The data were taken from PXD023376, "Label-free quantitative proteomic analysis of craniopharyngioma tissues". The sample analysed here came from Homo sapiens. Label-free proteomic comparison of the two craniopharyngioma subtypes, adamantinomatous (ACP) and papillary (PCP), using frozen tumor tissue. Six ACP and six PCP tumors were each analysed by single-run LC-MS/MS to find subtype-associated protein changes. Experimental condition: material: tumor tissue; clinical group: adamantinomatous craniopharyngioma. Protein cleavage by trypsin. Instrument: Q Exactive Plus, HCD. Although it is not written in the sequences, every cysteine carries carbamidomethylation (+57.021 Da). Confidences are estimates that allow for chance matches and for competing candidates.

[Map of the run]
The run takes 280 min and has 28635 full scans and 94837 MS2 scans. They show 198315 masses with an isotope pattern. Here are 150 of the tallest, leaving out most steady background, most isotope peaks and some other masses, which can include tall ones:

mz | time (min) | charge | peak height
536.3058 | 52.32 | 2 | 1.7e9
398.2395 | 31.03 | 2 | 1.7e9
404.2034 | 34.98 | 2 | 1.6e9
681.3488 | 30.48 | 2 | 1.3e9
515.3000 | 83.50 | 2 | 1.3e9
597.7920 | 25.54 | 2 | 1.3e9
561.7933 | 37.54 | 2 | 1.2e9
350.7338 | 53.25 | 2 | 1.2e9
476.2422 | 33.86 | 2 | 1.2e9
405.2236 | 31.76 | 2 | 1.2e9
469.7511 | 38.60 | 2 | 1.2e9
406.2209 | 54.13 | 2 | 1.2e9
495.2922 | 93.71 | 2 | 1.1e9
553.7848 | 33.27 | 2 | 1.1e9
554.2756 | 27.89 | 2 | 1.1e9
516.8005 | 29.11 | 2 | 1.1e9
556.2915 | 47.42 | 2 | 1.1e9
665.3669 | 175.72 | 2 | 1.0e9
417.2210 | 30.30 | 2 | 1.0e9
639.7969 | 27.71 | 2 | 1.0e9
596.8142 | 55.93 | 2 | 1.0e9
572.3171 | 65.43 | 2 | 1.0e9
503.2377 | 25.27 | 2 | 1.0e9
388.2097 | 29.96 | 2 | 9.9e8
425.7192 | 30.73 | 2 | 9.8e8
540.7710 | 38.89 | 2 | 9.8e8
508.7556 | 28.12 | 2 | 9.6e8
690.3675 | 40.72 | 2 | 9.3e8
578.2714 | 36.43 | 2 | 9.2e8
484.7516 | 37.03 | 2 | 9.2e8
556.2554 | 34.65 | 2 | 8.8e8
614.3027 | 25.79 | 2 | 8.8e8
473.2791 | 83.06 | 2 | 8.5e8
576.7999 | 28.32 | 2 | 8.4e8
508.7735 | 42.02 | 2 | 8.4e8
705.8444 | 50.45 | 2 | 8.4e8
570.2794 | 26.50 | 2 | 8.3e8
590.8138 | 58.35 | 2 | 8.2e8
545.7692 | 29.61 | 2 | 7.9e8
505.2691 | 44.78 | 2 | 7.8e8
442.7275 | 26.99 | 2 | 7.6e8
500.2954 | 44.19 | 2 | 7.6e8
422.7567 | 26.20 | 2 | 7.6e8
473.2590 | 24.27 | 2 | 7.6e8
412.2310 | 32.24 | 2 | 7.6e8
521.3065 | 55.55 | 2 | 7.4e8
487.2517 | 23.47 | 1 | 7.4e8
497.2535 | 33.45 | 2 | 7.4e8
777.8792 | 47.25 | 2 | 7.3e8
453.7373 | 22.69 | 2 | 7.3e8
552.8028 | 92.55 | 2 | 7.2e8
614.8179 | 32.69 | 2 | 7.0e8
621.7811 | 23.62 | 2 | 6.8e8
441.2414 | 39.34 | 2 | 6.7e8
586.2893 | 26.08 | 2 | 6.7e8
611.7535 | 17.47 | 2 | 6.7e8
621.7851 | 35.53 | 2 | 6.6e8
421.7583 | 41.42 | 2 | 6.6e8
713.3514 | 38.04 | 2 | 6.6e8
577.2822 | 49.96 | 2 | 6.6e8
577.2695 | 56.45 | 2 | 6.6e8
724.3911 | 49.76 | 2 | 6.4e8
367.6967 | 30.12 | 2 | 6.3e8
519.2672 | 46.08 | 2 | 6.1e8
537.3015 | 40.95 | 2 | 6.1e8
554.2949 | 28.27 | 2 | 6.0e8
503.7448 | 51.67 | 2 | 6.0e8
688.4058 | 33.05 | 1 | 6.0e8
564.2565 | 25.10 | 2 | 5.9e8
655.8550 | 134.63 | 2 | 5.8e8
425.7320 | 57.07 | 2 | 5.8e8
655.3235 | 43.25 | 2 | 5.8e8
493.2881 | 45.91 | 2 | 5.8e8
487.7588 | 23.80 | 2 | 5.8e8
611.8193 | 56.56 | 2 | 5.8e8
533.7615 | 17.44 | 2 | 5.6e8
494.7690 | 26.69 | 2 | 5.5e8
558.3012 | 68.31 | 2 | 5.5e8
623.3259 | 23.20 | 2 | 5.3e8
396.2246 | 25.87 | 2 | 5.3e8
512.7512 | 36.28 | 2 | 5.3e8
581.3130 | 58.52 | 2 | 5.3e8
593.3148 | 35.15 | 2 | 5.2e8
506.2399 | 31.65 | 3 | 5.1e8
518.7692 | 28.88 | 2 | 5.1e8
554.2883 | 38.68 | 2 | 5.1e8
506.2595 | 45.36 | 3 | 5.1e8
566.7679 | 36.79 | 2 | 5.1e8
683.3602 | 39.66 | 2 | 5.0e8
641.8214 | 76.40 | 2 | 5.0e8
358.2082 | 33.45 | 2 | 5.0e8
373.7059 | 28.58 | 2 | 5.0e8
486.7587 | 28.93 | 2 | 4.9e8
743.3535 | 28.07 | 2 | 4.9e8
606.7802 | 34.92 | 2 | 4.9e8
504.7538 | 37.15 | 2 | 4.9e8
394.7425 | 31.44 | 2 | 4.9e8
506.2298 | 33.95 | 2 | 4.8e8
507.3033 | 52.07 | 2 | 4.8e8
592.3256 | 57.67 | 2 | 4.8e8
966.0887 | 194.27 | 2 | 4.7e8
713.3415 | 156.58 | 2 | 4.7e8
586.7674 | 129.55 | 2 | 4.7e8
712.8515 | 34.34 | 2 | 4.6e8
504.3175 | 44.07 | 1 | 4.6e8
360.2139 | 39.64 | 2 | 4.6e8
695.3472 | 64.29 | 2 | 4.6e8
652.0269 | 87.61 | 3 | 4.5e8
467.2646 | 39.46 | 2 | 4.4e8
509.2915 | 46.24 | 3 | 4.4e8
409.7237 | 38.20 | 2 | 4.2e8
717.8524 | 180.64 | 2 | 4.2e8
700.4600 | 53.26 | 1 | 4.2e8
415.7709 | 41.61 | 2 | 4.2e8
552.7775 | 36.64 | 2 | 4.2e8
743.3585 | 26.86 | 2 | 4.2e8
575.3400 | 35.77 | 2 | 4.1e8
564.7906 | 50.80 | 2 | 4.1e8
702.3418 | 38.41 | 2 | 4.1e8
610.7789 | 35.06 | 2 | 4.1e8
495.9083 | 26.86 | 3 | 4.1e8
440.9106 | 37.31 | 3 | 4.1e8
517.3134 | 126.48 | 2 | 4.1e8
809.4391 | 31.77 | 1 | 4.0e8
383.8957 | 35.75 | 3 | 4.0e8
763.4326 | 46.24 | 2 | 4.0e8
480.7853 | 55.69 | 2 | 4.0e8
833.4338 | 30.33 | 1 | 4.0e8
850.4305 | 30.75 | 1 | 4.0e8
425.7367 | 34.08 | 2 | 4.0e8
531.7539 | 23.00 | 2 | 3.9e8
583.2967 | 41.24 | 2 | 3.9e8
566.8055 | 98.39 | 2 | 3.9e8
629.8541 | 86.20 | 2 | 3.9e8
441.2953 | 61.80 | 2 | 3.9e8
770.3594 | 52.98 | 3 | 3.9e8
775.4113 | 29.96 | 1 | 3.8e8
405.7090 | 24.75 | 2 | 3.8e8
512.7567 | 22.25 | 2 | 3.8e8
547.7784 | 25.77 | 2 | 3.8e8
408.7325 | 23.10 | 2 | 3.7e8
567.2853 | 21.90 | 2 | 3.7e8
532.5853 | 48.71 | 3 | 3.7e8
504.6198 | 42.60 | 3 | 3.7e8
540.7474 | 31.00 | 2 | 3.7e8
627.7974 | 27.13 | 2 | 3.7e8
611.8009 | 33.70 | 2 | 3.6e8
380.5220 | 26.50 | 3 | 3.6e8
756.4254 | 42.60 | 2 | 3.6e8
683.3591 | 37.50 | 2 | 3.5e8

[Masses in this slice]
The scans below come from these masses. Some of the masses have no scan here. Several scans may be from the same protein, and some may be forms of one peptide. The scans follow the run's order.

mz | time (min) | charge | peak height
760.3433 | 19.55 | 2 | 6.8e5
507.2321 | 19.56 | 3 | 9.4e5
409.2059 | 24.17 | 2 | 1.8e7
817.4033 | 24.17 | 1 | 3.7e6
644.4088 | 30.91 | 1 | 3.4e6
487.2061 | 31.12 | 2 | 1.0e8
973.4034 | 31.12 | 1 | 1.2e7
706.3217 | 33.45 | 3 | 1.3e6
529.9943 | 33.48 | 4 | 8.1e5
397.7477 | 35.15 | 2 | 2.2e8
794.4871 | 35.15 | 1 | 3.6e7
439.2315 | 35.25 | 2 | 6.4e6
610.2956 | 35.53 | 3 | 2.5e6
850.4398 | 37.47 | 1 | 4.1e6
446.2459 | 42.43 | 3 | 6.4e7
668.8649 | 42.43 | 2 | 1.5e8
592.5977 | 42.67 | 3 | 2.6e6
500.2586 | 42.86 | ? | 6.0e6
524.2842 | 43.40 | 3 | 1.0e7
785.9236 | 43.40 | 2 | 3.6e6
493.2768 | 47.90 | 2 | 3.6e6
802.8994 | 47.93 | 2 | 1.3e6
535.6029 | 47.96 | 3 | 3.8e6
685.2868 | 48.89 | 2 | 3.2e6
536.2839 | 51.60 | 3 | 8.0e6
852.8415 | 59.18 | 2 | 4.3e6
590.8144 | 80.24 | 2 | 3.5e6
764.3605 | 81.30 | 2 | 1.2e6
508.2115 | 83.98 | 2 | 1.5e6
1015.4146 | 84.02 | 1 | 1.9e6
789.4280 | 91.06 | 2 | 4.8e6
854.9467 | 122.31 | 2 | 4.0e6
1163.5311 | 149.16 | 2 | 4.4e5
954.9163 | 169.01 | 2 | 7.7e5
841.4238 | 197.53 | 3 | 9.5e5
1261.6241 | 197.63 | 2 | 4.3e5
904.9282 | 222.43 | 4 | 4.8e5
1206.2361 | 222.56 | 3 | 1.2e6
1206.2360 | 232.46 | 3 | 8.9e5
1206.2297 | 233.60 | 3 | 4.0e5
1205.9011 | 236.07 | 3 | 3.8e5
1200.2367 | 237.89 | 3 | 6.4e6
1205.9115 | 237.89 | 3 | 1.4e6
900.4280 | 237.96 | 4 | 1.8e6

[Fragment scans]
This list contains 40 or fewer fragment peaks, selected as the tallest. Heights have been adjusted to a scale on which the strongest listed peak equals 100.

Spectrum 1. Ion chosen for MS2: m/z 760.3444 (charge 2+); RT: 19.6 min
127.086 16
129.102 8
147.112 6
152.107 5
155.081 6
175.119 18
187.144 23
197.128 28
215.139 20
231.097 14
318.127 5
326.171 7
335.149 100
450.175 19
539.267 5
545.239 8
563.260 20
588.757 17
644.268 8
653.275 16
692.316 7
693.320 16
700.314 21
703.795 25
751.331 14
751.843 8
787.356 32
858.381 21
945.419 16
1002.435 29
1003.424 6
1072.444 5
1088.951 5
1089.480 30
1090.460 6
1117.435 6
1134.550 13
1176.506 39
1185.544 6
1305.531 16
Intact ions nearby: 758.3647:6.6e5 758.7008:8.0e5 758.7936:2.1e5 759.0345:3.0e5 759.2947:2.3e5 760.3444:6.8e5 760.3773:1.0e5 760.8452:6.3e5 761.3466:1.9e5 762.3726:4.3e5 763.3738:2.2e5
Hits:
1) LTESSGSASHIDCR - 0.99
Source protein: Complement component C9 (C9, P02748)
Peak identities: 175.119 -> y1+ | 187.144 -> a2+ | 197.128 -> b2-H2O+ | 215.139 -> b2+ | 231.097 -> internal TE | 318.127 -> y2-NH3+ | 326.171 -> b3-H2O+ | 335.149 -> y2+ | 450.175 -> y3+ | 545.239 -> y10++ | 563.260 -> y4+ | 588.757 -> y11++ | 644.268 -> y12-H2O++ | 653.275 -> y12++ | 700.314 -> y5+ | 703.795 -> y13++ | 751.331 -> precursor-H2O++ | 787.356 -> y6+ | 858.381 -> y7+ | 945.419 -> y8+ | 1002.435 -> y9+ | 1072.444 -> y10-NH3+ | 1089.480 -> y10+ | 1176.506 -> y11+ | 1185.544 -> b12+ | 1305.531 -> y12+

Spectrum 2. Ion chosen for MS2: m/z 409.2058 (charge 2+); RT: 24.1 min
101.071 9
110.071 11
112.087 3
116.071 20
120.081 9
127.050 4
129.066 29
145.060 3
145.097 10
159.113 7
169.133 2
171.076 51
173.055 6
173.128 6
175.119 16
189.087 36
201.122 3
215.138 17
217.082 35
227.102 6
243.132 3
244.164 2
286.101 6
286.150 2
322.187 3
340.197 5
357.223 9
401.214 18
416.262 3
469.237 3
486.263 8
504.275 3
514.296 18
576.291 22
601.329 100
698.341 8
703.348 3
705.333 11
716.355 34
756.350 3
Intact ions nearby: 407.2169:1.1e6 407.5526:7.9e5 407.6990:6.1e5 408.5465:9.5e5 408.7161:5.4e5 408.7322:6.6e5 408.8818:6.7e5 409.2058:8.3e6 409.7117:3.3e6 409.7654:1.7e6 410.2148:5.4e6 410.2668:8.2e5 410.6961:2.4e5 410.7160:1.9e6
Hits:
1) TDSLREP - 0.99
Source protein: Odontogenic ameloblast-associated protein (ODAM, A1E959)
Peak identities: 112.087 -> imm(R-NH3) | 116.071 -> y1+ | 173.128 -> internal SL-CO | 189.087 -> a2+ | 201.122 -> internal SL | 217.082 -> b2+ | 227.102 -> y2-H2O+ | 286.101 -> b3-H2O+ | 286.150 -> internal RE | 357.223 -> internal SLR | 401.214 -> y3+ | 486.263 -> internal SLRE | 514.296 -> y4+ | 601.329 -> y5+ | 698.341 -> y6-H2O+ | 716.355 -> y6+

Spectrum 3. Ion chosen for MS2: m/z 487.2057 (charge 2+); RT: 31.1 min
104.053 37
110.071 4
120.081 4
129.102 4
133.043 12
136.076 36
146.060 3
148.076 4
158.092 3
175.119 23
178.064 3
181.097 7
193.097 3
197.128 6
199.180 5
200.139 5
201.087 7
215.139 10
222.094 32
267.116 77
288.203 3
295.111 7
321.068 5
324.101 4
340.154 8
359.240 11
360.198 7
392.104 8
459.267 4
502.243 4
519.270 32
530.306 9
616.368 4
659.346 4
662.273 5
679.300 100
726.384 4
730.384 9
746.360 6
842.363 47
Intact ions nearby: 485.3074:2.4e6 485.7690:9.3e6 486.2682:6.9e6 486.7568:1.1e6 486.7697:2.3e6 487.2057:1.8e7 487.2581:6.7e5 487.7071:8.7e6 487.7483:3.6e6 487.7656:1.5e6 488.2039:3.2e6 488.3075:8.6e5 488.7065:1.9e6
Hits:
1) MYCCALR - 0.99
Source protein: Keratin-associated protein 3-1 (KRTAP3-1, Q9BYR8) (or a close relative)
Peak identities: 104.053 -> imm(M) | 133.043 -> imm(C(cam)) | 136.076 -> imm(Y) | 158.092 -> y1-NH3+ | 175.119 -> y1+ | 267.116 -> a2+ | 288.203 -> y2+ | 295.111 -> b2+ | 321.068 -> internal CC | 324.101 -> internal YC | 340.154 -> y5++ | 359.240 -> y3+ | 392.104 -> internal CCA | 502.243 -> y4-NH3+ | 519.270 -> y4+ | 662.273 -> y5-NH3+ | 679.300 -> y5+ | 842.363 -> y6+

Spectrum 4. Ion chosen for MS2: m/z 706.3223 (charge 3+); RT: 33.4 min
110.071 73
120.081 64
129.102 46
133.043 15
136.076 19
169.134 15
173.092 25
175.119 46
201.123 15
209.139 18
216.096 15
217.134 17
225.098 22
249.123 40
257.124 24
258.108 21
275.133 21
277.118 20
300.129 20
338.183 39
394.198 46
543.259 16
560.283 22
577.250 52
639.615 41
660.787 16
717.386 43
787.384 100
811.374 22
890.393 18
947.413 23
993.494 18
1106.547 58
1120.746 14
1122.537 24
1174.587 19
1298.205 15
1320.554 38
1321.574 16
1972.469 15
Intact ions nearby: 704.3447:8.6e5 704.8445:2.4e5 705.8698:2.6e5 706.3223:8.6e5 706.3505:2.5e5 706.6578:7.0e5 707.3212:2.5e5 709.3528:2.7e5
Hits:
1) LSHSDEKPFECPICNQR - 0.90
Source protein: Vascular endothelial zinc finger 1 (VEZF1, Q14119)
Peak identities: 110.071 -> imm(H) | 120.081 -> imm(F) | 133.043 -> imm(C(cam)) | 175.119 -> y1+ | 201.123 -> b2+ | 225.098 -> internal SH | 249.123 -> internal FE-CO | 277.118 -> internal FE | 338.183 -> b3+ | 394.198 -> y6++ | 577.250 -> y4+ | 639.615 -> y15+++ | 660.787 -> y10++ | 787.384 -> y6+ | 890.393 -> y14++ | 947.413 -> y7+

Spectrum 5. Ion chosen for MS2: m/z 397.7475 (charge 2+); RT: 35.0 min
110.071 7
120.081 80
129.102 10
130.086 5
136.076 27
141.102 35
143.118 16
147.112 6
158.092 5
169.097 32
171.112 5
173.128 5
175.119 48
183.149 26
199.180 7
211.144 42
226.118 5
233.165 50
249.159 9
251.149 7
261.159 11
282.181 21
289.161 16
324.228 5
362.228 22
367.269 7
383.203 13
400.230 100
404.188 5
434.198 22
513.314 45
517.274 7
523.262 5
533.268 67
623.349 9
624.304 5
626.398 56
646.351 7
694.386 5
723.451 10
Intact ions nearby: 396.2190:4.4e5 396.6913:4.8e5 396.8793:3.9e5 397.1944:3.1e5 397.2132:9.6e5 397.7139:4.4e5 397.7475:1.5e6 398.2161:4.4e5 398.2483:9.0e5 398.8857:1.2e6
Hits:
1) APLIPQR - 0.99
Source protein: Odontogenic ameloblast-associated protein (ODAM, A1E959) (or a close relative)
Peak identities: 141.102 -> a2+ | 158.092 -> y1-NH3+ | 169.097 -> b2+ | 175.119 -> y1+ | 183.149 -> internal PL-CO | 211.144 -> internal PL | 226.118 -> internal PQ | 282.181 -> b3+ | 324.228 -> internal PLI | 362.228 -> y6++ | 383.203 -> y3-NH3+ | 400.230 -> y3+ | 513.314 -> y4+ | 626.398 -> y5+ | 723.451 -> y6+

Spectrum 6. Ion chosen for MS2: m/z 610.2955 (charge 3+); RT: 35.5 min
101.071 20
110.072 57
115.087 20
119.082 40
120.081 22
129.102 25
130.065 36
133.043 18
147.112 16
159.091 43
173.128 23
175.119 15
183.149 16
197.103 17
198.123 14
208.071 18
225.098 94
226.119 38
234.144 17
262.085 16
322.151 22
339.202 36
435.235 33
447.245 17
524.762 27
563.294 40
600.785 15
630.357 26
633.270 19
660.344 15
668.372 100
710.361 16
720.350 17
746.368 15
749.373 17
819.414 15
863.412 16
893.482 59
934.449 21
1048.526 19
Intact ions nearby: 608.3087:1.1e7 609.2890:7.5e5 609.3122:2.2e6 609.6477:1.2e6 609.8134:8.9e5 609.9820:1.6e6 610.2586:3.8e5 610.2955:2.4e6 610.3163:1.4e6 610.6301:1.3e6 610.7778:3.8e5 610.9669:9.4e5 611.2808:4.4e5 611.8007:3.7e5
Hits:
1) KWFAKEEEFPSSESK - 0.50
Source protein: Disintegrin and metalloproteinase domain-containing protein 32 (ADAM32, Q8TC27), if the peptide is right
Peak identities: 120.081 -> imm(F) | 129.102 -> y1-H2O+ | 147.112 -> y1+ | 159.091 -> imm(W) | 234.144 -> y2+ | 524.762 -> b8++ | 1048.526 -> b8+

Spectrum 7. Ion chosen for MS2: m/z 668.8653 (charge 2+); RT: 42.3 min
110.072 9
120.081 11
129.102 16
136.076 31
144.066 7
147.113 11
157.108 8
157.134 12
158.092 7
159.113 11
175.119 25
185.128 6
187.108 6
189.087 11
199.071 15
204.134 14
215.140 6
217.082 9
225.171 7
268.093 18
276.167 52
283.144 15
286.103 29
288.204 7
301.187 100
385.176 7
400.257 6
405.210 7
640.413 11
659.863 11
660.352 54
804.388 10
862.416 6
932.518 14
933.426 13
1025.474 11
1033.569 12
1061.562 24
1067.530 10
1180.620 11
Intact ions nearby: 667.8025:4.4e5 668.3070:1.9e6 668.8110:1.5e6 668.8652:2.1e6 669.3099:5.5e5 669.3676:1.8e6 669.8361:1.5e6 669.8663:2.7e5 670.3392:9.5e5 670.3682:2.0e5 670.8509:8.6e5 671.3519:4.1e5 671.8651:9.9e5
Hits:
1) RISGLIYEETR - 0.99
Source protein: Histone H4 (H4C1, P62805)
Peak identities: 136.076 -> imm(Y) | 157.108 -> y1-H2O+ | 158.092 -> y1-NH3+ | 175.119 -> y1+ | 276.167 -> y2+ | 405.210 -> y3+ | 640.413 -> b6+ | 659.863 -> precursor-H2O++ | 660.352 -> precursor-NH3++ | 932.518 -> b8+ | 1033.569 -> a9+ | 1061.562 -> b9+ | 1067.530 -> y9+ | 1180.620 -> y10+

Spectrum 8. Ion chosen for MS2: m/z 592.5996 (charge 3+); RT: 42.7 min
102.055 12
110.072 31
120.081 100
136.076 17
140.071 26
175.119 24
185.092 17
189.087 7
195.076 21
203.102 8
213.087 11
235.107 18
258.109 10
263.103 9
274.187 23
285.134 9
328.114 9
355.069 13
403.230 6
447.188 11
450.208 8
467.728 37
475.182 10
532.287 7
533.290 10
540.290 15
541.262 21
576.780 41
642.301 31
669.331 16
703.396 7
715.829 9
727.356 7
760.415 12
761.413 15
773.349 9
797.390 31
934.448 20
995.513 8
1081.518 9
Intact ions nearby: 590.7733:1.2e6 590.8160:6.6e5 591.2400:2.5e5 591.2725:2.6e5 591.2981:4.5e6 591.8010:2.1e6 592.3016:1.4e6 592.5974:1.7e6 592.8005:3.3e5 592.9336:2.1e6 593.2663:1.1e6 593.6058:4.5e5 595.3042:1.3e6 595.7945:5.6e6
Hits:
1) ETDFMAFHQEHEVR - 0.99
Source protein: SUN domain-containing protein 1 (SUN1, O94901)
Peak identities: 102.055 -> a1+ | 110.072 -> imm(H) | 120.081 -> imm(F) | 175.119 -> y1+ | 203.102 -> a2+ | 213.087 -> b2-H2O+ | 235.107 -> internal DF-CO | 258.109 -> internal QE | 263.103 -> internal DF | 274.187 -> y2+ | 285.134 -> internal FH | 328.114 -> b3-H2O+ | 403.230 -> y3+ | 467.728 -> y7++ | 475.182 -> b4-H2O+ | 540.290 -> y4+ | 541.262 -> y8++ | 576.780 -> y9++ | 642.301 -> y10++ | 669.331 -> y5+ | 715.829 -> y11++ | 773.349 -> y12++ | 797.390 -> y6+ | 934.448 -> y7+ | 1081.518 -> y8+

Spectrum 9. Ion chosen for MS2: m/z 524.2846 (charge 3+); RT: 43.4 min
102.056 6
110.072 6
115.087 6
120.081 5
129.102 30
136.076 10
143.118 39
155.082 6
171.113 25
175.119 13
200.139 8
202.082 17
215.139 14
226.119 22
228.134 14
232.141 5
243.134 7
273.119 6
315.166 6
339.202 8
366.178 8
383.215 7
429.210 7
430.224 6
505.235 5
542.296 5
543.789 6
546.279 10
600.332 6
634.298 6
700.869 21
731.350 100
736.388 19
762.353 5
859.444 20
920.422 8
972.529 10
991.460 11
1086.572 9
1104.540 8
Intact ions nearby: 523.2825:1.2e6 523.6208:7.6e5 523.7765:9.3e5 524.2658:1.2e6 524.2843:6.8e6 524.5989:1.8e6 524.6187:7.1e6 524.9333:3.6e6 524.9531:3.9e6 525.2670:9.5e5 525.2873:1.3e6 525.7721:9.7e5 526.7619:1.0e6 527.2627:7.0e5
Hits:
1) VASNLNLKPGECLR - 0.99
Source protein: Galectin-1 (LGALS1, P09382)
Peak identities: 102.056 -> imm(E) | 143.118 -> a2+ | 155.082 -> internal PG | 171.113 -> b2+ | 175.119 -> y1+ | 200.139 -> internal NL-CO | 202.082 -> internal SN | 228.134 -> internal NL | 273.119 -> internal ASN | 315.166 -> internal SNL | 366.178 -> y6++ | 429.210 -> internal SNLN | 430.224 -> y7++ | 543.789 -> y9++ | 600.332 -> y10++ | 634.298 -> y5+ | 700.869 -> y12++ | 731.350 -> y6+ | 736.388 -> y13++ | 859.444 -> y7+ | 972.529 -> y8+ | 1086.572 -> y9+

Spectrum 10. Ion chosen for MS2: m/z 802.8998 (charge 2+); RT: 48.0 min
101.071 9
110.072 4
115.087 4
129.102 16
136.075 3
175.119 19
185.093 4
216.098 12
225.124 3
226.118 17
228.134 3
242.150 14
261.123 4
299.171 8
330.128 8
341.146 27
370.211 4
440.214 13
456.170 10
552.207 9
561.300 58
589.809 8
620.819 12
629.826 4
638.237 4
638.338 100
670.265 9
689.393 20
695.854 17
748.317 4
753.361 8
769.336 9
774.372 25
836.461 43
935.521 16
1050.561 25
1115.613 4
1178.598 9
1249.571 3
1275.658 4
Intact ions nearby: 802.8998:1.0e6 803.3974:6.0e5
Hits:
1) VDDPQDVFKPTTSR - 0.99
Source protein: SUN domain-containing protein 1 (SUN1, O94901)
Peak identities: 101.071 -> imm(Q) | 175.119 -> y1+ | 226.118 -> internal PQ | 330.128 -> b3+ | 341.146 -> internal DPQ | 440.214 -> internal PQDV | 456.170 -> internal DDPQ | 561.300 -> y5+ | 589.809 -> y10++ | 629.826 -> y11-NH3++ | 638.338 -> y11++ | 670.265 -> b6+ | 689.393 -> y6+ | 695.854 -> y12++ | 753.361 -> y13++ | 769.336 -> b7+ | 836.461 -> y7+ | 935.521 -> y8+ | 1050.561 -> y9+ | 1178.598 -> y10+ | 1275.658 -> y11+

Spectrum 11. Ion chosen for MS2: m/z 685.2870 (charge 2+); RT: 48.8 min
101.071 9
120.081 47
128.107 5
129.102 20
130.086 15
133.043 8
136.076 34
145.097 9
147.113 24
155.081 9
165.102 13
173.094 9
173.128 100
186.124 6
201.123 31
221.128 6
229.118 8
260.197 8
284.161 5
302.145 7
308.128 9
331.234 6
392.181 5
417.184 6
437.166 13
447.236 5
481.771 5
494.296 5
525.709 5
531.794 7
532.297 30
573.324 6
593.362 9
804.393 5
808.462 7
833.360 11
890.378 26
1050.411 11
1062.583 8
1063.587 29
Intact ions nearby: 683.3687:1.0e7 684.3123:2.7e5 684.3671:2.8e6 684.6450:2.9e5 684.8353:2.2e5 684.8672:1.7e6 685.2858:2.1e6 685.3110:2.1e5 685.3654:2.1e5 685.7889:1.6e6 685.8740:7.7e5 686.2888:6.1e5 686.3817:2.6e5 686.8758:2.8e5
Hits:
1) ATFCGPCENWK - 0.99
Source protein: G-protein coupled receptor family C group 5 member D (GPRC5D, Q9NZD1)
Peak identities: 120.081 -> imm(F) | 129.102 -> y1-H2O+ | 130.086 -> y1-NH3+ | 133.043 -> imm(C(cam)) | 145.097 -> a2+ | 147.113 -> y1+ | 155.081 -> b2-H2O+ | 173.094 -> b2+ | 417.184 -> y6++ | 447.236 -> y3+ | 525.709 -> y8++ | 833.360 -> y6+ | 890.378 -> y7+ | 1050.411 -> y8+

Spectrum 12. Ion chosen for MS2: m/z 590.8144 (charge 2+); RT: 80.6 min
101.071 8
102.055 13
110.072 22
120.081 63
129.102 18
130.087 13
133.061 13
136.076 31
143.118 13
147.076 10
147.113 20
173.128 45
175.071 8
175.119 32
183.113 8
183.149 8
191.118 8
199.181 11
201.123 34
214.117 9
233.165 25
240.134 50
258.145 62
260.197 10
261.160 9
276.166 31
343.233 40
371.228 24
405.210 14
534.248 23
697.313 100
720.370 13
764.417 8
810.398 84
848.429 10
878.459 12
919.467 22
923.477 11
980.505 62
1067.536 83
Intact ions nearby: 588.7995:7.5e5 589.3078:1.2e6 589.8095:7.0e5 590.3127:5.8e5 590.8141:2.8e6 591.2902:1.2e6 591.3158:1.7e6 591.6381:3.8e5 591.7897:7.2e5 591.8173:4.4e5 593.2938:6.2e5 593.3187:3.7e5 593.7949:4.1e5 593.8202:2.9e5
Relative to scan 7, the neutral mass is about 156.10 Da lighter. Recurring here: scan 7's y1+, y2+, y3+ and y9+.
Hits:
1) ISGLIYEETR - 0.99
Source protein: Histone H4 (H4C1, P62805)
Peak identities: 102.055 -> imm(E) | 136.076 -> imm(Y) | 173.128 -> a2+ | 175.119 -> y1+ | 183.113 -> b2-H2O+ | 201.123 -> b2+ | 240.134 -> b3-H2O+ | 258.145 -> b3+ | 276.166 -> y2+ | 343.233 -> a4+ | 371.228 -> b4+ | 405.210 -> y3+ | 534.248 -> y4+ | 697.313 -> y5+ | 810.398 -> y6+ | 923.477 -> y7+ | 980.505 -> y8+ | 1067.536 -> y9+

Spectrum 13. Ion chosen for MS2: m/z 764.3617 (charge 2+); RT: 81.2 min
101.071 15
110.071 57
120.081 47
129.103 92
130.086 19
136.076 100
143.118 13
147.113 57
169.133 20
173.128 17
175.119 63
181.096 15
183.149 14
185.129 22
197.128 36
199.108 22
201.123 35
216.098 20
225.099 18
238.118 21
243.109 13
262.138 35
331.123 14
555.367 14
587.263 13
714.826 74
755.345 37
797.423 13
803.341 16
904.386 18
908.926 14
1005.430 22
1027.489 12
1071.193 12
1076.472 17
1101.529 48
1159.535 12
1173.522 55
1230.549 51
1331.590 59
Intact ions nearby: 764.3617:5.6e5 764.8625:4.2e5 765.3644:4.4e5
Hits:
1) VPTGPATTFCSFDK - 0.99
Source protein: Keratin-associated protein 3-1 (KRTAP3-1, Q9BYR8) (or a close relative)
Peak identities: 120.081 -> imm(F) | 129.103 -> y1-H2O+ | 130.086 -> y1-NH3+ | 147.113 -> y1+ | 169.133 -> a2+ | 181.096 -> internal PT-H2O | 197.128 -> b2+ | 199.108 -> internal PT | 262.138 -> y2+ | 587.263 -> y10++ | 714.826 -> y13++ | 755.345 -> precursor-H2O++ | 803.341 -> y6+ | 904.386 -> y7+ | 1005.430 -> y8+ | 1076.472 -> y9+ | 1173.522 -> y10+ | 1230.549 -> y11+ | 1331.590 -> y12+

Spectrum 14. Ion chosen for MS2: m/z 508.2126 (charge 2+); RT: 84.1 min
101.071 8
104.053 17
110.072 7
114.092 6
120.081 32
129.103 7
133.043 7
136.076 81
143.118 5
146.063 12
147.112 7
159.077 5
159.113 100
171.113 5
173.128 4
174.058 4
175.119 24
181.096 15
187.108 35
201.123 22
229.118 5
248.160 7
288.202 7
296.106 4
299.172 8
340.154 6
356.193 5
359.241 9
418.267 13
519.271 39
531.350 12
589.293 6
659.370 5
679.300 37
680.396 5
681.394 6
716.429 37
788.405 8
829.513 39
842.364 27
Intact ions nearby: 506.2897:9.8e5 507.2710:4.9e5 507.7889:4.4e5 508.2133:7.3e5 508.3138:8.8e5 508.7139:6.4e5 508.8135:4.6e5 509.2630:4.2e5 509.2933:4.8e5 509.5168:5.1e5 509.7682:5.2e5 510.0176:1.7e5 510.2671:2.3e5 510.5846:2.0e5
Compared with scan 3, this peptide measures about 42.01 Da heavier. Recurring here: that scan's y1+, y2+, y3+, y4+, y5+, y5++ and y6+.
Hits:
1) (+42.01)-MYCCALR - 0.99
Source protein: Keratin-associated protein 3-1 (KRTAP3-1, Q9BYR8) (or a close relative)
Peak identities: 104.053 -> imm(M) | 133.043 -> imm(C(cam)) | 136.076 -> imm(Y) | 146.063 -> a1+ | 174.058 -> b1+ | 175.119 -> y1+ | 288.202 -> y2+ | 340.154 -> y5++ | 359.241 -> y3+ | 519.271 -> y4+ | 679.300 -> y5+ | 842.364 -> y6+
Likely also present: SVLGQLGITK (2+, m/z 508.31): 147.112 -> y1+ | 187.108 -> b2+ | 248.160 -> y2+ | 418.267 -> y4+ | 531.350 -> y5+ | 716.429 -> y7+ | 829.513 -> y8+

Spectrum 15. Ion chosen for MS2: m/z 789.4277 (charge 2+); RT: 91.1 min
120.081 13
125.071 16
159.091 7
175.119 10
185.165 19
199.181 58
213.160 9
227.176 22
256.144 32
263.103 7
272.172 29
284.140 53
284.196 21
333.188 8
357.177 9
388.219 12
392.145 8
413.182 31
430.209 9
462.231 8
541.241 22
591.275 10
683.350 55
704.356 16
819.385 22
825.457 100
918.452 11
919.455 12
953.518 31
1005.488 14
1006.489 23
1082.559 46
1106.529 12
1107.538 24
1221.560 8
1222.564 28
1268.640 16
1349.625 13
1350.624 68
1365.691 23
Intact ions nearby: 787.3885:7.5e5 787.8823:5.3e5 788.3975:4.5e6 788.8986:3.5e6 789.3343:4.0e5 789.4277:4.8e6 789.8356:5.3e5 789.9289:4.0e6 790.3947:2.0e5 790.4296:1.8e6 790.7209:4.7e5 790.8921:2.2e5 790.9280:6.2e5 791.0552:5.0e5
Hits:
1) VLPWEQPQQTVPR - 0.99
Source protein: Odontogenic ameloblast-associated protein (ODAM, A1E959)
Peak identities: 159.091 -> imm(W) | 175.119 -> y1+ | 185.165 -> a2+ | 213.160 -> b2+ | 272.172 -> y2+ | 413.182 -> internal PWE | 541.241 -> internal PWEQ | 683.350 -> y11++ | 825.457 -> y7+ | 953.518 -> y8+ | 1082.559 -> y9+ | 1268.640 -> y10+ | 1365.691 -> y11+

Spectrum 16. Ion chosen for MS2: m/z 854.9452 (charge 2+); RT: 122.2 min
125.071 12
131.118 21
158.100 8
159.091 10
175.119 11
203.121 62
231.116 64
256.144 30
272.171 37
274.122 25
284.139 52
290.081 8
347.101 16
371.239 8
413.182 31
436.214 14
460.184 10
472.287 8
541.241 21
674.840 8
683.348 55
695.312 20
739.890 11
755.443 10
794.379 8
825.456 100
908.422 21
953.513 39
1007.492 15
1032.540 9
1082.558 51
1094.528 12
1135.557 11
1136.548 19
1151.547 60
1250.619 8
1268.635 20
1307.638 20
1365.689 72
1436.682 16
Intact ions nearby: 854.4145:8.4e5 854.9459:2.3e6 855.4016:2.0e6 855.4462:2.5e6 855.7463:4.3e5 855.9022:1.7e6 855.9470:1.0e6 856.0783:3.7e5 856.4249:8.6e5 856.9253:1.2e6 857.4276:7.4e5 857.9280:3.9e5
Relative to scan 15, the neutral mass is about 131.04 Da heavier. Recurring here: scan 15's y1+, y2+, y7+, y8+, y9+, y10+, y11+ and y11++.
Hits:
1) MVLPWEQPQQTVPR - 0.99
Source protein: Odontogenic ameloblast-associated protein (ODAM, A1E959)
Peak identities: 159.091 -> imm(W) | 175.119 -> y1+ | 203.121 -> a2+ | 231.116 -> b2+ | 256.144 -> internal PW-CO | 272.171 -> y2+ | 284.139 -> internal PW | 371.239 -> y3+ | 413.182 -> internal PWE | 472.287 -> y4+ | 541.241 -> internal PWEQ | 674.840 -> y11-NH3++ | 683.348 -> y11++ | 739.890 -> y12++ | 825.456 -> y7+ | 953.513 -> y8+ | 1082.558 -> y9+ | 1250.619 -> y10-H2O+ | 1268.635 -> y10+ | 1365.689 -> y11+

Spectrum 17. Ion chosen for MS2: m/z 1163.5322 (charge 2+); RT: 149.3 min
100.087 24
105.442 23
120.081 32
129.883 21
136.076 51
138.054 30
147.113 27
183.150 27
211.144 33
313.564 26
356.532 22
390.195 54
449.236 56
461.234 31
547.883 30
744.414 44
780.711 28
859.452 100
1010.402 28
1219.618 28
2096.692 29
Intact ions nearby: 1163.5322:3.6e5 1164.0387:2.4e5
Hits: no confident match

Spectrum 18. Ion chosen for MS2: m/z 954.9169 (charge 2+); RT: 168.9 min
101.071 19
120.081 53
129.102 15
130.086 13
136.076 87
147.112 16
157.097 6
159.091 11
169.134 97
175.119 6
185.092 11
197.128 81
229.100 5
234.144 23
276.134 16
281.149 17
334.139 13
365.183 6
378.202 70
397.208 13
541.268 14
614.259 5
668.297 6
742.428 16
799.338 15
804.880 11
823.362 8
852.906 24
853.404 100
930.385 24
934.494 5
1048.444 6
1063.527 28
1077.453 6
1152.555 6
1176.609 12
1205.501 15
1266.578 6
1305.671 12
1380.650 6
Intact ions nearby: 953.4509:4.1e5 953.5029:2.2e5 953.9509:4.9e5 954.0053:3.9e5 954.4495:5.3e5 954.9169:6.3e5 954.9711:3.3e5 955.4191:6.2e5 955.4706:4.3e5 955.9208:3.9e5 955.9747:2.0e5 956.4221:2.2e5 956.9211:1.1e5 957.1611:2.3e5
Hits:
1) MPQEQGQMFQYYPVY - 0.99
Source protein: Odontogenic ameloblast-associated protein (ODAM, A1E959)
Peak identities: 101.071 -> imm(Q) | 120.081 -> imm(F) | 136.076 -> imm(Y) | 229.100 -> b2+ | 281.149 -> y2+ | 378.202 -> y3+ | 541.268 -> y4+ | 614.259 -> b5+ | 668.297 -> internal PQEQGQ | 799.338 -> b7+ | 930.385 -> b8+ | 1077.453 -> b9+ | 1205.501 -> b10+

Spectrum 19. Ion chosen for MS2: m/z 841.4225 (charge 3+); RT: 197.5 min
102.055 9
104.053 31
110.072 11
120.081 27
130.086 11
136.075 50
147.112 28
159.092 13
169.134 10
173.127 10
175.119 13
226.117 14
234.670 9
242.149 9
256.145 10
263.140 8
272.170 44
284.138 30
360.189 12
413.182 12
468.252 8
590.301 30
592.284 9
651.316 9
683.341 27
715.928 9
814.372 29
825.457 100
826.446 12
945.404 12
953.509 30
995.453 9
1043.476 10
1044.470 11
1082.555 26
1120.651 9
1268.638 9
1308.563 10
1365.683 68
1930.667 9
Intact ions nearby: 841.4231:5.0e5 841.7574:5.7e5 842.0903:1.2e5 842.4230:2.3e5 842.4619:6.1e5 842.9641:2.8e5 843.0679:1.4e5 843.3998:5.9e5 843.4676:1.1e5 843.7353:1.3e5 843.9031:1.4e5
Relative to scan 16, this peptide measures about 813.37 Da heavier. The peaks in common include scan 16's y1+, y2+, y7+, y8+, y9+, y10+, y11+ and y11++. Shifted by that mass: that scan's b2+ to 1044.470 (b8+ here).
Hits:
1) QYYPVYMVLPWEQPQQTVPR - 0.99
Source protein: Odontogenic ameloblast-associated protein (ODAM, A1E959)
Peak identities: 102.055 -> imm(E) | 104.053 -> imm(M) | 136.075 -> imm(Y) | 159.092 -> imm(W) | 175.119 -> y1+ | 226.117 -> internal QP | 256.145 -> internal PW-CO | 263.140 -> internal VY | 272.170 -> y2+ | 284.138 -> internal PW | 360.189 -> internal YPV | 413.182 -> internal PWE | 468.252 -> y8-H2O++ | 590.301 -> internal PVYMV | 651.316 -> b5+ | 683.341 -> y11++ | 814.372 -> b6+ | 825.457 -> y7+ | 945.404 -> b7+ | 953.509 -> y8+ | 1044.470 -> b8+ | 1082.555 -> y9+ | 1268.638 -> y10+ | 1365.683 -> y11+

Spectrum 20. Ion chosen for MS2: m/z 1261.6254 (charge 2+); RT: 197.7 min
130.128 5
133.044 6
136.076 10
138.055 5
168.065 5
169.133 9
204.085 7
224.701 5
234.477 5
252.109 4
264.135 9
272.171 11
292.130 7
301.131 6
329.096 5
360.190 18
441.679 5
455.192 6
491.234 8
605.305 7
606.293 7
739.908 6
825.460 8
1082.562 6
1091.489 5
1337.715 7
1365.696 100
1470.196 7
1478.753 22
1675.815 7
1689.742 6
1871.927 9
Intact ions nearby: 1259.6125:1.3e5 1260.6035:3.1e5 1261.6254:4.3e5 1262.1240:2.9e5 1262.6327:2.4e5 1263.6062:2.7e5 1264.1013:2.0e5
The same neutral mass as scan 19, at another charge and at about the same time. Shared peaks include that scan's y2+, y7+, y9+ and y11+.
Hits:
1) QYYPVYMVLPWEQPQQTVPR - 0.90
Source protein: Odontogenic ameloblast-associated protein (ODAM, A1E959)
Peak identities: 136.076 -> imm(Y) | 264.135 -> a2+ | 272.171 -> y2+ | 292.130 -> b2+ | 360.190 -> internal YPV | 455.192 -> b3+ | 491.234 -> internal PVYM | 825.460 -> y7+ | 1082.562 -> y9+ | 1365.696 -> y11+ | 1478.753 -> y12+ | 1871.927 -> y15+

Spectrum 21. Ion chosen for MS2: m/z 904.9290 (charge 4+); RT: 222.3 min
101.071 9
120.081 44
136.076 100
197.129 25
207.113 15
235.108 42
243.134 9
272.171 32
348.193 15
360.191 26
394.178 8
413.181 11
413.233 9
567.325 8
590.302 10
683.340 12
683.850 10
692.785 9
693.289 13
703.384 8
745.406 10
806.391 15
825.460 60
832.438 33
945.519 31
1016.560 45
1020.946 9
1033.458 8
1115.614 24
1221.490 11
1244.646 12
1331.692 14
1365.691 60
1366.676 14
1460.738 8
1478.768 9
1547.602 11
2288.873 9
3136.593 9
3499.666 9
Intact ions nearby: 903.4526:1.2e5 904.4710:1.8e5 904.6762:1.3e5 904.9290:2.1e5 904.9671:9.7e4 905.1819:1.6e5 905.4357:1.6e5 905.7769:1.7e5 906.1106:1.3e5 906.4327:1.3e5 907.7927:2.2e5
Hits:
1) MPQEQGQM(+15.99)FQYYPVYMVLPWEQPQQTVPR with an M+2 precursor - 0.25
2) M(+15.99)PQEQGQMFQYYPVYMVLPWEQPQQTVPR with an M+2 precursor - 0.15
3) MP(+15.99)QEQGQMFQYYPVYMVLPWEQPQQTVPR with an M+2 precursor - 0.15
Too few site-determining ions to place the modification firmly.
Source protein: Odontogenic ameloblast-associated protein (ODAM, A1E959), if the peptide is right
Peak identities under the best match: 101.071 -> imm(Q) | 120.081 -> imm(F) | 136.076 -> imm(Y) | 197.129 -> internal PV | 272.171 -> y2+ | 360.191 -> internal YPV | 394.178 -> internal VYM | 413.181 -> internal PWE | 413.233 -> y7++ | 590.302 -> internal PVYMV | 683.340 -> y11++ | 703.384 -> internal PVYMVL | 825.460 -> y7+ | 1221.490 -> b10+ | 1365.691 -> y11+ | 1460.738 -> y12-H2O+ | 1478.768 -> y12+ | 1547.602 -> b12+

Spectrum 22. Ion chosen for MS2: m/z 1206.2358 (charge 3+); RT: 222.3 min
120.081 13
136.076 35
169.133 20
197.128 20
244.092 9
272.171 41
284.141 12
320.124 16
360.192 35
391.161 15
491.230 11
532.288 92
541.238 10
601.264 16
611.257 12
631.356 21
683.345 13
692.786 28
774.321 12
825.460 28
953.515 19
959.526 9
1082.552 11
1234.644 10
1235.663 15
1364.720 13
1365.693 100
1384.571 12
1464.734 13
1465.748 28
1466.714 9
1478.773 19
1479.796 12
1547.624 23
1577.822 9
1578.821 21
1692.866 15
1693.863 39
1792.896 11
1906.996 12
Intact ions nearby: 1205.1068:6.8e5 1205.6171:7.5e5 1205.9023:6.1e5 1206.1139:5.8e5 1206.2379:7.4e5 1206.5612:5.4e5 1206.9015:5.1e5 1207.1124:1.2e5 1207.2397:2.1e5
Hits:
1) M(+15.99)PQEQGQMFQYYPVYMVLPWEQPQQTVPR with an M+2 precursor - 0.40
2) MPQEQGQM(+15.99)FQYYPVYMVLPWEQPQQTVPR with an M+2 precursor - 0.35
3) MP(+15.99)QEQGQMFQYYPVYMVLPWEQPQQTVPR with an M+2 precursor - 0.15
Too few site-determining ions to place the modification firmly.
Source protein: Odontogenic ameloblast-associated protein (ODAM, A1E959)
Peak identities under the best match: 120.081 -> imm(F) | 136.076 -> imm(Y) | 272.171 -> y2+ | 360.192 -> internal YPV | 491.230 -> internal PVYM | 541.238 -> internal PWEQ | 683.345 -> y11++ | 825.460 -> y7+ | 953.515 -> y8+ | 1082.552 -> y9+ | 1365.693 -> y11+ | 1384.571 -> b11+ | 1464.734 -> y23++ | 1478.773 -> y12+ | 1547.624 -> b12+ | 1577.822 -> y13+ | 1578.821 -> y13+ M+1

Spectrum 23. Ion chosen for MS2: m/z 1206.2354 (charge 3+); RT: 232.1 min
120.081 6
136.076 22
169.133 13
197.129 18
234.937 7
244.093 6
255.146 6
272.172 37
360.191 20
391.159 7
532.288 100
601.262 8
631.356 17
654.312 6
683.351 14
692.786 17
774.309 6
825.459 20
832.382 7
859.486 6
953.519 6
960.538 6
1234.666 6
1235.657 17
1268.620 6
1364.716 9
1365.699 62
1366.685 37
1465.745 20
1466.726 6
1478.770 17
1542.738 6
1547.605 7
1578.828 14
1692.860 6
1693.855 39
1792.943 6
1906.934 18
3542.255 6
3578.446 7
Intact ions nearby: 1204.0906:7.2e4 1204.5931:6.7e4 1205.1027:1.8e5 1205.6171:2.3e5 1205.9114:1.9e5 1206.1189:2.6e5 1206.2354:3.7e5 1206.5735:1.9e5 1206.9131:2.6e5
Hits:
1) MPQEQGQM(+15.99)FQYYPVYMVLPWEQPQQTVPR with an M+2 precursor - 0.40
2) M(+15.99)PQEQGQMFQYYPVYMVLPWEQPQQTVPR with an M+2 precursor - 0.25
3) MP(+15.99)QEQGQMFQYYPVYMVLPWEQPQQTVPR with an M+2 precursor - 0.20
Too few site-determining ions to place the modification firmly.
Source protein: Odontogenic ameloblast-associated protein (ODAM, A1E959)
Peak identities under the best match: 120.081 -> imm(F) | 136.076 -> imm(Y) | 255.146 -> y2-NH3+ | 272.172 -> y2+ | 360.191 -> internal YPV | 683.351 -> y11++ | 825.459 -> y7+ | 953.519 -> y8+ | 1268.620 -> y10+ | 1365.699 -> y11+ | 1478.770 -> y12+ | 1547.605 -> b12+

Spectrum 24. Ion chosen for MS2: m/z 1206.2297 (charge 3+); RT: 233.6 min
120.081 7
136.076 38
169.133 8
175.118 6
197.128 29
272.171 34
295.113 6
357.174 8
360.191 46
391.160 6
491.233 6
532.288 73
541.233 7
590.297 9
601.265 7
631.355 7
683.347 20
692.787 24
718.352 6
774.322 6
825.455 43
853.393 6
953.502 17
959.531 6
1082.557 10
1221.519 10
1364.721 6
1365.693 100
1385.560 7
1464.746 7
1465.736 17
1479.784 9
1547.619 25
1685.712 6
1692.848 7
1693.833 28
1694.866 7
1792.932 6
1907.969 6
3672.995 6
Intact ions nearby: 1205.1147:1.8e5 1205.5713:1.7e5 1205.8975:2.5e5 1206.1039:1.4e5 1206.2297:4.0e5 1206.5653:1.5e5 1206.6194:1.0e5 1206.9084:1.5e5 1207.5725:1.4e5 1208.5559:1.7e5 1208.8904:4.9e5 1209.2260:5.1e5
Hits:
1) MPQEQGQM(+15.99)FQYYPVYMVLPWEQPQQTVPR with an M+2 precursor - 0.40
2) M(+15.99)PQEQGQMFQYYPVYMVLPWEQPQQTVPR with an M+2 precursor - 0.25
3) MP(+15.99)QEQGQMFQYYPVYMVLPWEQPQQTVPR with an M+2 precursor - 0.20
Too few site-determining ions to place the modification firmly.
Source protein: Odontogenic ameloblast-associated protein (ODAM, A1E959)
Peak identities under the best match: 120.081 -> imm(F) | 136.076 -> imm(Y) | 169.133 -> internal PV-CO | 175.118 -> y1+ | 197.128 -> internal PV | 272.171 -> y2+ | 295.113 -> internal M(+15.99)F | 360.191 -> internal YPV | 491.233 -> internal PVYM | 590.297 -> internal PVYMV | 683.347 -> y11++ | 825.455 -> y7+ | 953.502 -> y8+ | 1082.557 -> y9+ | 1221.519 -> b10+ | 1365.693 -> y11+ | 1547.619 -> b12+ | 1693.833 -> y27++

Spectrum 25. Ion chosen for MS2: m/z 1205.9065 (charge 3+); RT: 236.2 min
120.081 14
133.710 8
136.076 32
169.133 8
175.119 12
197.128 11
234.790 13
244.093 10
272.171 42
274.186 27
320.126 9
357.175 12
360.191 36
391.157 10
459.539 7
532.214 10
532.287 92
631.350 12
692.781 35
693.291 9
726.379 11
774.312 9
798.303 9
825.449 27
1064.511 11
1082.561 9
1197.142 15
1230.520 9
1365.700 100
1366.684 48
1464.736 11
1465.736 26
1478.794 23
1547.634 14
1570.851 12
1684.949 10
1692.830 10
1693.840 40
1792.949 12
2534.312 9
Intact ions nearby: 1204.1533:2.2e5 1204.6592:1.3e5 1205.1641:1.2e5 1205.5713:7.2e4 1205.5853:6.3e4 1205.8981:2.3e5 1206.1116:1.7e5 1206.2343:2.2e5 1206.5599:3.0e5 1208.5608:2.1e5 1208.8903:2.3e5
Hits:
1) M(+15.99)PQEQGQMFQYYPVYMVLPWEQPQQTVPR with an M+1 precursor - 0.30
2) MP(+15.99)QEQGQMFQYYPVYMVLPWEQPQQTVPR with an M+1 precursor - 0.30
3) MPQEQGQM(+15.99)FQYYPVYMVLPWEQPQQTVPR with an M+1 precursor - 0.25
Too few site-determining ions to place the modification firmly.
Source protein: Odontogenic ameloblast-associated protein (ODAM, A1E959)
Peak identities under the best match: 120.081 -> imm(F) | 136.076 -> imm(Y) | 175.119 -> y1+ | 272.171 -> y2+ | 360.191 -> internal YPV | 798.303 -> b7-NH3+ | 825.449 -> y7+ | 1082.561 -> y9+ | 1365.700 -> y11+ | 1464.736 -> y23++ | 1478.794 -> y12+ | 1547.634 -> b12+

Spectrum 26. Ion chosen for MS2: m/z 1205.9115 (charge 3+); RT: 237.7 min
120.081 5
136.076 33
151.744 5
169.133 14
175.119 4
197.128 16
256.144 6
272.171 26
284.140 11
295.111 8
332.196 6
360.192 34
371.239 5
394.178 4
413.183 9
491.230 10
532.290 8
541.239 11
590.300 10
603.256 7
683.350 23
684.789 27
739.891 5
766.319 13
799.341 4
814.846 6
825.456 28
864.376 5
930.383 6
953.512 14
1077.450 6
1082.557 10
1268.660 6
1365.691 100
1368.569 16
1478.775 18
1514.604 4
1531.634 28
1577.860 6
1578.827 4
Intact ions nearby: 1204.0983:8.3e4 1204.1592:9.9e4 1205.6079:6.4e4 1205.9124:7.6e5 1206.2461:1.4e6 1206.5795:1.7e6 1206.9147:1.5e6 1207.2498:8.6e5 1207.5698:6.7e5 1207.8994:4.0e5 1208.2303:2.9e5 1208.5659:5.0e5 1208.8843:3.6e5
Hits:
1) MPQEQGQMFQYYPVYM(+15.99)VLPWEQPQQTVPR with an M+1 precursor - 0.80
2) MPQEQGQMFQYYP(+15.99)VYMVLPWEQPQQTVPR with an M+1 precursor - 0.10
Too few site-determining ions to place the modification firmly.
Source protein: Odontogenic ameloblast-associated protein (ODAM, A1E959)
Peak identities under the best match: 120.081 -> imm(F) | 136.076 -> imm(Y) | 169.133 -> internal PV-CO | 175.119 -> y1+ | 197.128 -> internal PV | 256.144 -> internal PW-CO | 272.171 -> y2+ | 284.140 -> internal PW | 360.192 -> internal YPV | 371.239 -> y3+ | 413.183 -> internal PWE | 541.239 -> internal PWEQ | 683.350 -> y11++ | 739.891 -> y12++ | 799.341 -> b7+ | 825.456 -> y7+ | 930.383 -> b8+ | 953.512 -> y8+ | 1077.450 -> b9+ | 1082.557 -> y9+ | 1365.691 -> y11+ | 1368.569 -> b11+ | 1478.775 -> y12+ | 1514.604 -> b12-NH3+ | 1531.634 -> b12+

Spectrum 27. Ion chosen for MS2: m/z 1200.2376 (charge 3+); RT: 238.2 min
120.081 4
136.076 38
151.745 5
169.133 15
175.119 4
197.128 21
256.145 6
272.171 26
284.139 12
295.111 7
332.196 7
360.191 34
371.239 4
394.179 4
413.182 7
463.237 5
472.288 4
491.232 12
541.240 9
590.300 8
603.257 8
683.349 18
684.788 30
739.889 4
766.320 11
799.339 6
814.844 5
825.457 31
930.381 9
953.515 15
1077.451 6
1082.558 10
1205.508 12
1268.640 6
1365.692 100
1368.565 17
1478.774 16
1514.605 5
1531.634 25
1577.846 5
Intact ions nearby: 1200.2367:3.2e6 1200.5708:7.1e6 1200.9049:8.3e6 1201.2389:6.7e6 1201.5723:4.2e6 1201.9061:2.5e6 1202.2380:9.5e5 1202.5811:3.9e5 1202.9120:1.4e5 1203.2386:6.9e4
Against scan 19, the neutral mass is about 1076.45 Da heavier. The peaks in common include scan 19's y1+, y2+, y7+, y8+, y9+, y10+, y11+ and y11++.
Hits:
1) MPQEQGQMFQYYPVYMVLPWEQPQQTVPR - 0.98
Source protein: Odontogenic ameloblast-associated protein (ODAM, A1E959)
Peak identities: 120.081 -> imm(F) | 136.076 -> imm(Y) | 169.133 -> internal PV-CO | 175.119 -> y1+ | 197.128 -> internal PV | 256.145 -> internal PW-CO | 272.171 -> y2+ | 284.139 -> internal PW | 295.111 -> internal YM | 360.191 -> internal YPV | 371.239 -> y3+ | 394.179 -> internal VYM | 413.182 -> internal PWE | 472.288 -> y4+ | 491.232 -> internal PVYM | 541.240 -> internal PWEQ | 590.300 -> internal PVYMV | 683.349 -> y11++ | 739.889 -> y12++ | 799.339 -> b7+ | 825.457 -> y7+ | 930.381 -> b8+ | 953.515 -> y8+ | 1077.451 -> b9+ | 1082.558 -> y9+ | 1205.508 -> b10+ | 1268.640 -> y10+ | 1365.692 -> y11+ | 1368.565 -> b11+ | 1478.774 -> y12+ | 1514.605 -> b12-NH3+ | 1531.634 -> b12+ | 1577.846 -> y13+

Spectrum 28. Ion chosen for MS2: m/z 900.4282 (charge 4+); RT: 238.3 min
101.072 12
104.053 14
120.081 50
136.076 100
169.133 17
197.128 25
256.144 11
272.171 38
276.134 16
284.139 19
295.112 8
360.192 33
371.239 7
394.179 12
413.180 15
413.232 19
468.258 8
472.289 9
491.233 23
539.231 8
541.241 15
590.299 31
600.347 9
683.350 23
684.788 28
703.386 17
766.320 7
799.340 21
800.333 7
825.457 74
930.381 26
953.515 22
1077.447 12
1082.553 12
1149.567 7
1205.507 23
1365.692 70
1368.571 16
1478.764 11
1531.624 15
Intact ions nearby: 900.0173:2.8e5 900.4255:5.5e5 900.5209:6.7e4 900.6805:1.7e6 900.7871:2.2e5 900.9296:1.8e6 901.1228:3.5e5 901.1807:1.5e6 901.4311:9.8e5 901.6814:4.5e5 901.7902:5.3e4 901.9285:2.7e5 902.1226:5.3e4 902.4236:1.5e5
Same neutral mass as scan 27, at another charge and at about the same time. Recurring here: that scan's y3+, y4+, y7+, y8+, y9+, y11+, y11++ and y12+.
Hits:
1) MPQEQGQMFQYYPVYMVLPWEQPQQTVPR - 0.98
Source protein: Odontogenic ameloblast-associated protein (ODAM, A1E959)
Peak identities: 101.072 -> imm(Q) | 104.053 -> imm(M) | 120.081 -> imm(F) | 136.076 -> imm(Y) | 169.133 -> internal PV-CO | 197.128 -> internal PV | 256.144 -> internal PW-CO | 272.171 -> y2+ | 276.134 -> internal FQ | 284.139 -> internal PW | 295.112 -> internal YM | 360.192 -> internal YPV | 371.239 -> y3+ | 394.179 -> internal VYM | 413.180 -> internal PWE | 413.232 -> y7++ | 468.258 -> y8-H2O++ | 472.289 -> y4+ | 491.233 -> internal PVYM | 541.241 -> internal PWEQ | 590.299 -> internal PVYMV | 600.347 -> y5+ | 683.350 -> y11++ | 703.386 -> internal PVYMVL | 799.340 -> b7+ | 825.457 -> y7+ | 930.381 -> b8+ | 953.515 -> y8+ | 1077.447 -> b9+ | 1082.553 -> y9+ | 1205.507 -> b10+ | 1365.692 -> y11+ | 1368.571 -> b11+ | 1478.764 -> y12+ | 1531.624 -> b12+

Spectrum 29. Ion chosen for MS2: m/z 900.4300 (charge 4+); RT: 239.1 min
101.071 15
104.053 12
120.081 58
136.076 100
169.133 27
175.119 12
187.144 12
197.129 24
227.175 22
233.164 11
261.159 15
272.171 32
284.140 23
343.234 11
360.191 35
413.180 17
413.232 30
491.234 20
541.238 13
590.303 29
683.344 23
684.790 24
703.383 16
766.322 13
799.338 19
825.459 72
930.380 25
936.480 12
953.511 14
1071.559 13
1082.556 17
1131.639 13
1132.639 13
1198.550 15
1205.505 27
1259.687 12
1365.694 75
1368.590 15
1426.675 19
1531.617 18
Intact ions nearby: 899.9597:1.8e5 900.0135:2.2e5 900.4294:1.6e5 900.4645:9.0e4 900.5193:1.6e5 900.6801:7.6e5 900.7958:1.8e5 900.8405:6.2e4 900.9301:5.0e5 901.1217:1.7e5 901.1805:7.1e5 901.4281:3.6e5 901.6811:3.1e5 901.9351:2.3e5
The same neutral mass as scan 27, in a different charge state. Recurring here: scan 27's b12+, y1+, y2+, y7+, y8+, y9+, y11+ and y11++.
Hits:
1) MPQEQGQMFQYYPVYMVLPWEQPQQTVPR - 0.90
Source protein: Odontogenic ameloblast-associated protein (ODAM, A1E959)
Peak identities: 101.071 -> imm(Q) | 104.053 -> imm(M) | 120.081 -> imm(F) | 136.076 -> imm(Y) | 169.133 -> internal PV-CO | 175.119 -> y1+ | 197.129 -> internal PV | 272.171 -> y2+ | 284.140 -> internal PW | 360.191 -> internal YPV | 413.180 -> internal PWE | 413.232 -> y7++ | 491.234 -> internal PVYM | 541.238 -> internal PWEQ | 590.303 -> internal PVYMV | 683.344 -> y11++ | 703.383 -> internal PVYMVL | 799.338 -> b7+ | 825.459 -> y7+ | 930.380 -> b8+ | 936.480 -> y15++ | 953.511 -> y8+ | 1082.556 -> y9+ | 1205.505 -> b10+ | 1365.694 -> y11+ | 1368.590 -> b11+ | 1531.617 -> b12+

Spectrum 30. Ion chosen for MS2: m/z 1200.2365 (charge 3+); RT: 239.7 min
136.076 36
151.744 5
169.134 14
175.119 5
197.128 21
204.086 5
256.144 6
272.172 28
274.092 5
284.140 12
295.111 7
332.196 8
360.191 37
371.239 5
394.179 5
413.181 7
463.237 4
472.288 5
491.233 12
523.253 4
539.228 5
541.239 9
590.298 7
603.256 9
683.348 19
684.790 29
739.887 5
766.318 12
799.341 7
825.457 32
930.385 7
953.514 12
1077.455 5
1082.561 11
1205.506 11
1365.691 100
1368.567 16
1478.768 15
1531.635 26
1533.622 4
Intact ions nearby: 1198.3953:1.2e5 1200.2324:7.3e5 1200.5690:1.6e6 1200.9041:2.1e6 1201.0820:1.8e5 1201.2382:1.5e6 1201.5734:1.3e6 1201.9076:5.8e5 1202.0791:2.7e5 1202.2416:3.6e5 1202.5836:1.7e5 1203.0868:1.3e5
Same neutral mass as scan 29, in a different charge state. Recurring here: scan 29's b12+, y1+, y2+, y7+, y8+, y9+, y11+ and y11++.
Hits:
1) MPQEQGQMFQYYPVYMVLPWEQPQQTVPR - 0.98
Source protein: Odontogenic ameloblast-associated protein (ODAM, A1E959)
Peak identities: 136.076 -> imm(Y) | 169.134 -> internal PV-CO | 175.119 -> y1+ | 197.128 -> internal PV | 256.144 -> internal PW-CO | 272.172 -> y2+ | 284.140 -> internal PW | 295.111 -> internal YM | 360.191 -> internal YPV | 371.239 -> y3+ | 394.179 -> internal VYM | 413.181 -> internal PWE | 472.288 -> y4+ | 491.233 -> internal PVYM | 523.253 -> internal YYPV | 541.239 -> internal PWEQ | 590.298 -> internal PVYMV | 683.348 -> y11++ | 739.887 -> y12++ | 799.341 -> b7+ | 825.457 -> y7+ | 930.385 -> b8+ | 953.514 -> y8+ | 1077.455 -> b9+ | 1082.561 -> y9+ | 1205.506 -> b10+ | 1365.691 -> y11+ | 1368.567 -> b11+ | 1478.768 -> y12+ | 1531.635 -> b12+

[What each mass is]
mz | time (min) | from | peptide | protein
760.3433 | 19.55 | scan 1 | LTESSGSASHIDCR | C9
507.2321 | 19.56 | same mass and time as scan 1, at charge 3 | LTESSGSASHIDCR | C9
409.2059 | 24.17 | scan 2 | TDSLREP | ODAM
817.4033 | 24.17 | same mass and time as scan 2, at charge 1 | TDSLREP | ODAM
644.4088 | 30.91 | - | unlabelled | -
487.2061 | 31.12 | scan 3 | MYCCALR | KRTAP3-1 (or a close relative)
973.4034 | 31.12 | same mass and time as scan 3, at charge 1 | MYCCALR | KRTAP3-1 (or a close relative)
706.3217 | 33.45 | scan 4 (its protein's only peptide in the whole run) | LSHSDEKPFECPICNQR | VEZF1 (rests on one peptide)
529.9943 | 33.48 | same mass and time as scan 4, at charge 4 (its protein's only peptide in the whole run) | LSHSDEKPFECPICNQR | VEZF1 (rests on one peptide)
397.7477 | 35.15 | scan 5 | APLIPQR | ODAM (or a close relative)
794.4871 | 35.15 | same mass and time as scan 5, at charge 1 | APLIPQR | ODAM (or a close relative)
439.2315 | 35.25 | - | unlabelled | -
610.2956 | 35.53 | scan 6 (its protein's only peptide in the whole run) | KWFAKEEEFPSSESK (uncertain) | ADAM32, if the peptide is right (rests on one peptide)
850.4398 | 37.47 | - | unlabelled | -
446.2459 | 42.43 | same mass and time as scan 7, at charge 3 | RISGLIYEETR | H4C1
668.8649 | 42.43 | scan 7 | RISGLIYEETR | H4C1
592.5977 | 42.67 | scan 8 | ETDFMAFHQEHEVR | SUN1
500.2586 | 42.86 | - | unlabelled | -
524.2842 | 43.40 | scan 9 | VASNLNLKPGECLR | LGALS1
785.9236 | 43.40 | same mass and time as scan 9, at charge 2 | VASNLNLKPGECLR | LGALS1
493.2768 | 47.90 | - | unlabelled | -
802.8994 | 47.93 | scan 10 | VDDPQDVFKPTTSR | SUN1
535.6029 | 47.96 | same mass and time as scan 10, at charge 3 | VDDPQDVFKPTTSR | SUN1
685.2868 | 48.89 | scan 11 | ATFCGPCENWK | GPRC5D
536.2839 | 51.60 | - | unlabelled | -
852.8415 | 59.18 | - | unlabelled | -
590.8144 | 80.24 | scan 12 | ISGLIYEETR | H4C1
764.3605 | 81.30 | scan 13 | VPTGPATTFCSFDK | KRTAP3-1 (or a close relative)
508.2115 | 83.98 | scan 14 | (+42.01)-MYCCALR | KRTAP3-1 (or a close relative)
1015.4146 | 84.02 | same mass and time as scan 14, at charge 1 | (+42.01)-MYCCALR | KRTAP3-1 (or a close relative)
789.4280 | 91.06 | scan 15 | VLPWEQPQQTVPR | ODAM
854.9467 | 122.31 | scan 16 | MVLPWEQPQQTVPR | ODAM
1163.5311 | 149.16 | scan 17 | unlabelled | -
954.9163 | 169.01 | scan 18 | MPQEQGQMFQYYPVY | ODAM
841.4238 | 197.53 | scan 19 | QYYPVYMVLPWEQPQQTVPR | ODAM
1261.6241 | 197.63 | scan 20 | QYYPVYMVLPWEQPQQTVPR | ODAM
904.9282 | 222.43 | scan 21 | MPQEQGQM(+15.99)FQYYPVYMVLPWEQPQQTVPR with an M+2 precursor (only a guess) | ODAM, if the peptide is right
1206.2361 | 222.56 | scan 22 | M(+15.99)PQEQGQMFQYYPVYMVLPWEQPQQTVPR with an M+2 precursor (site uncertain) | ODAM
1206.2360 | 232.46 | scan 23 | MPQEQGQM(+15.99)FQYYPVYMVLPWEQPQQTVPR with an M+2 precursor (site uncertain) | ODAM
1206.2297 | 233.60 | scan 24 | MPQEQGQM(+15.99)FQYYPVYMVLPWEQPQQTVPR with an M+2 precursor (site uncertain) | ODAM
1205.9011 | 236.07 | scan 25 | M(+15.99)PQEQGQMFQYYPVYMVLPWEQPQQTVPR with an M+1 precursor (site uncertain) | ODAM
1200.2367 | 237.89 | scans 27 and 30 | MPQEQGQMFQYYPVYMVLPWEQPQQTVPR | ODAM
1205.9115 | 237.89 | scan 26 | MPQEQGQMFQYYPVYM(+15.99)VLPWEQPQQTVPR with an M+1 precursor (site uncertain) | ODAM
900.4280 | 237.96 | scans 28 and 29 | MPQEQGQMFQYYPVYMVLPWEQPQQTVPR | ODAM

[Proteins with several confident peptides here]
- Scans 2, 5, 15, 16, 18, 19, 20, 22, 23, 24, 25, 26, 27, 28, 29 and 30: 7 peptides of Odontogenic ameloblast-associated protein (ODAM, A1E959). These scans cover residues 16-22, 135-163 and 273-279 of its 279 residues. 1 of the peptides could also come from a close relative. Scan 21 may belong here too.
- Scans 3, 13 and 14: 2 peptides of Keratin-associated protein 3-1 (KRTAP3-1, Q9BYR8). These scans cover residues 1-7 and 11-24 of its 98 residues.
- Scans 7 and 12: 2 peptides of Histone H4 (H4C1, P62805). These scans cover residues 46-56 of its 103 residues.
- Scans 8 and 10: 2 peptides of SUN domain-containing protein 1 (SUN1, O94901). These scans cover residues 332-345 and 421-434 of its 785 residues.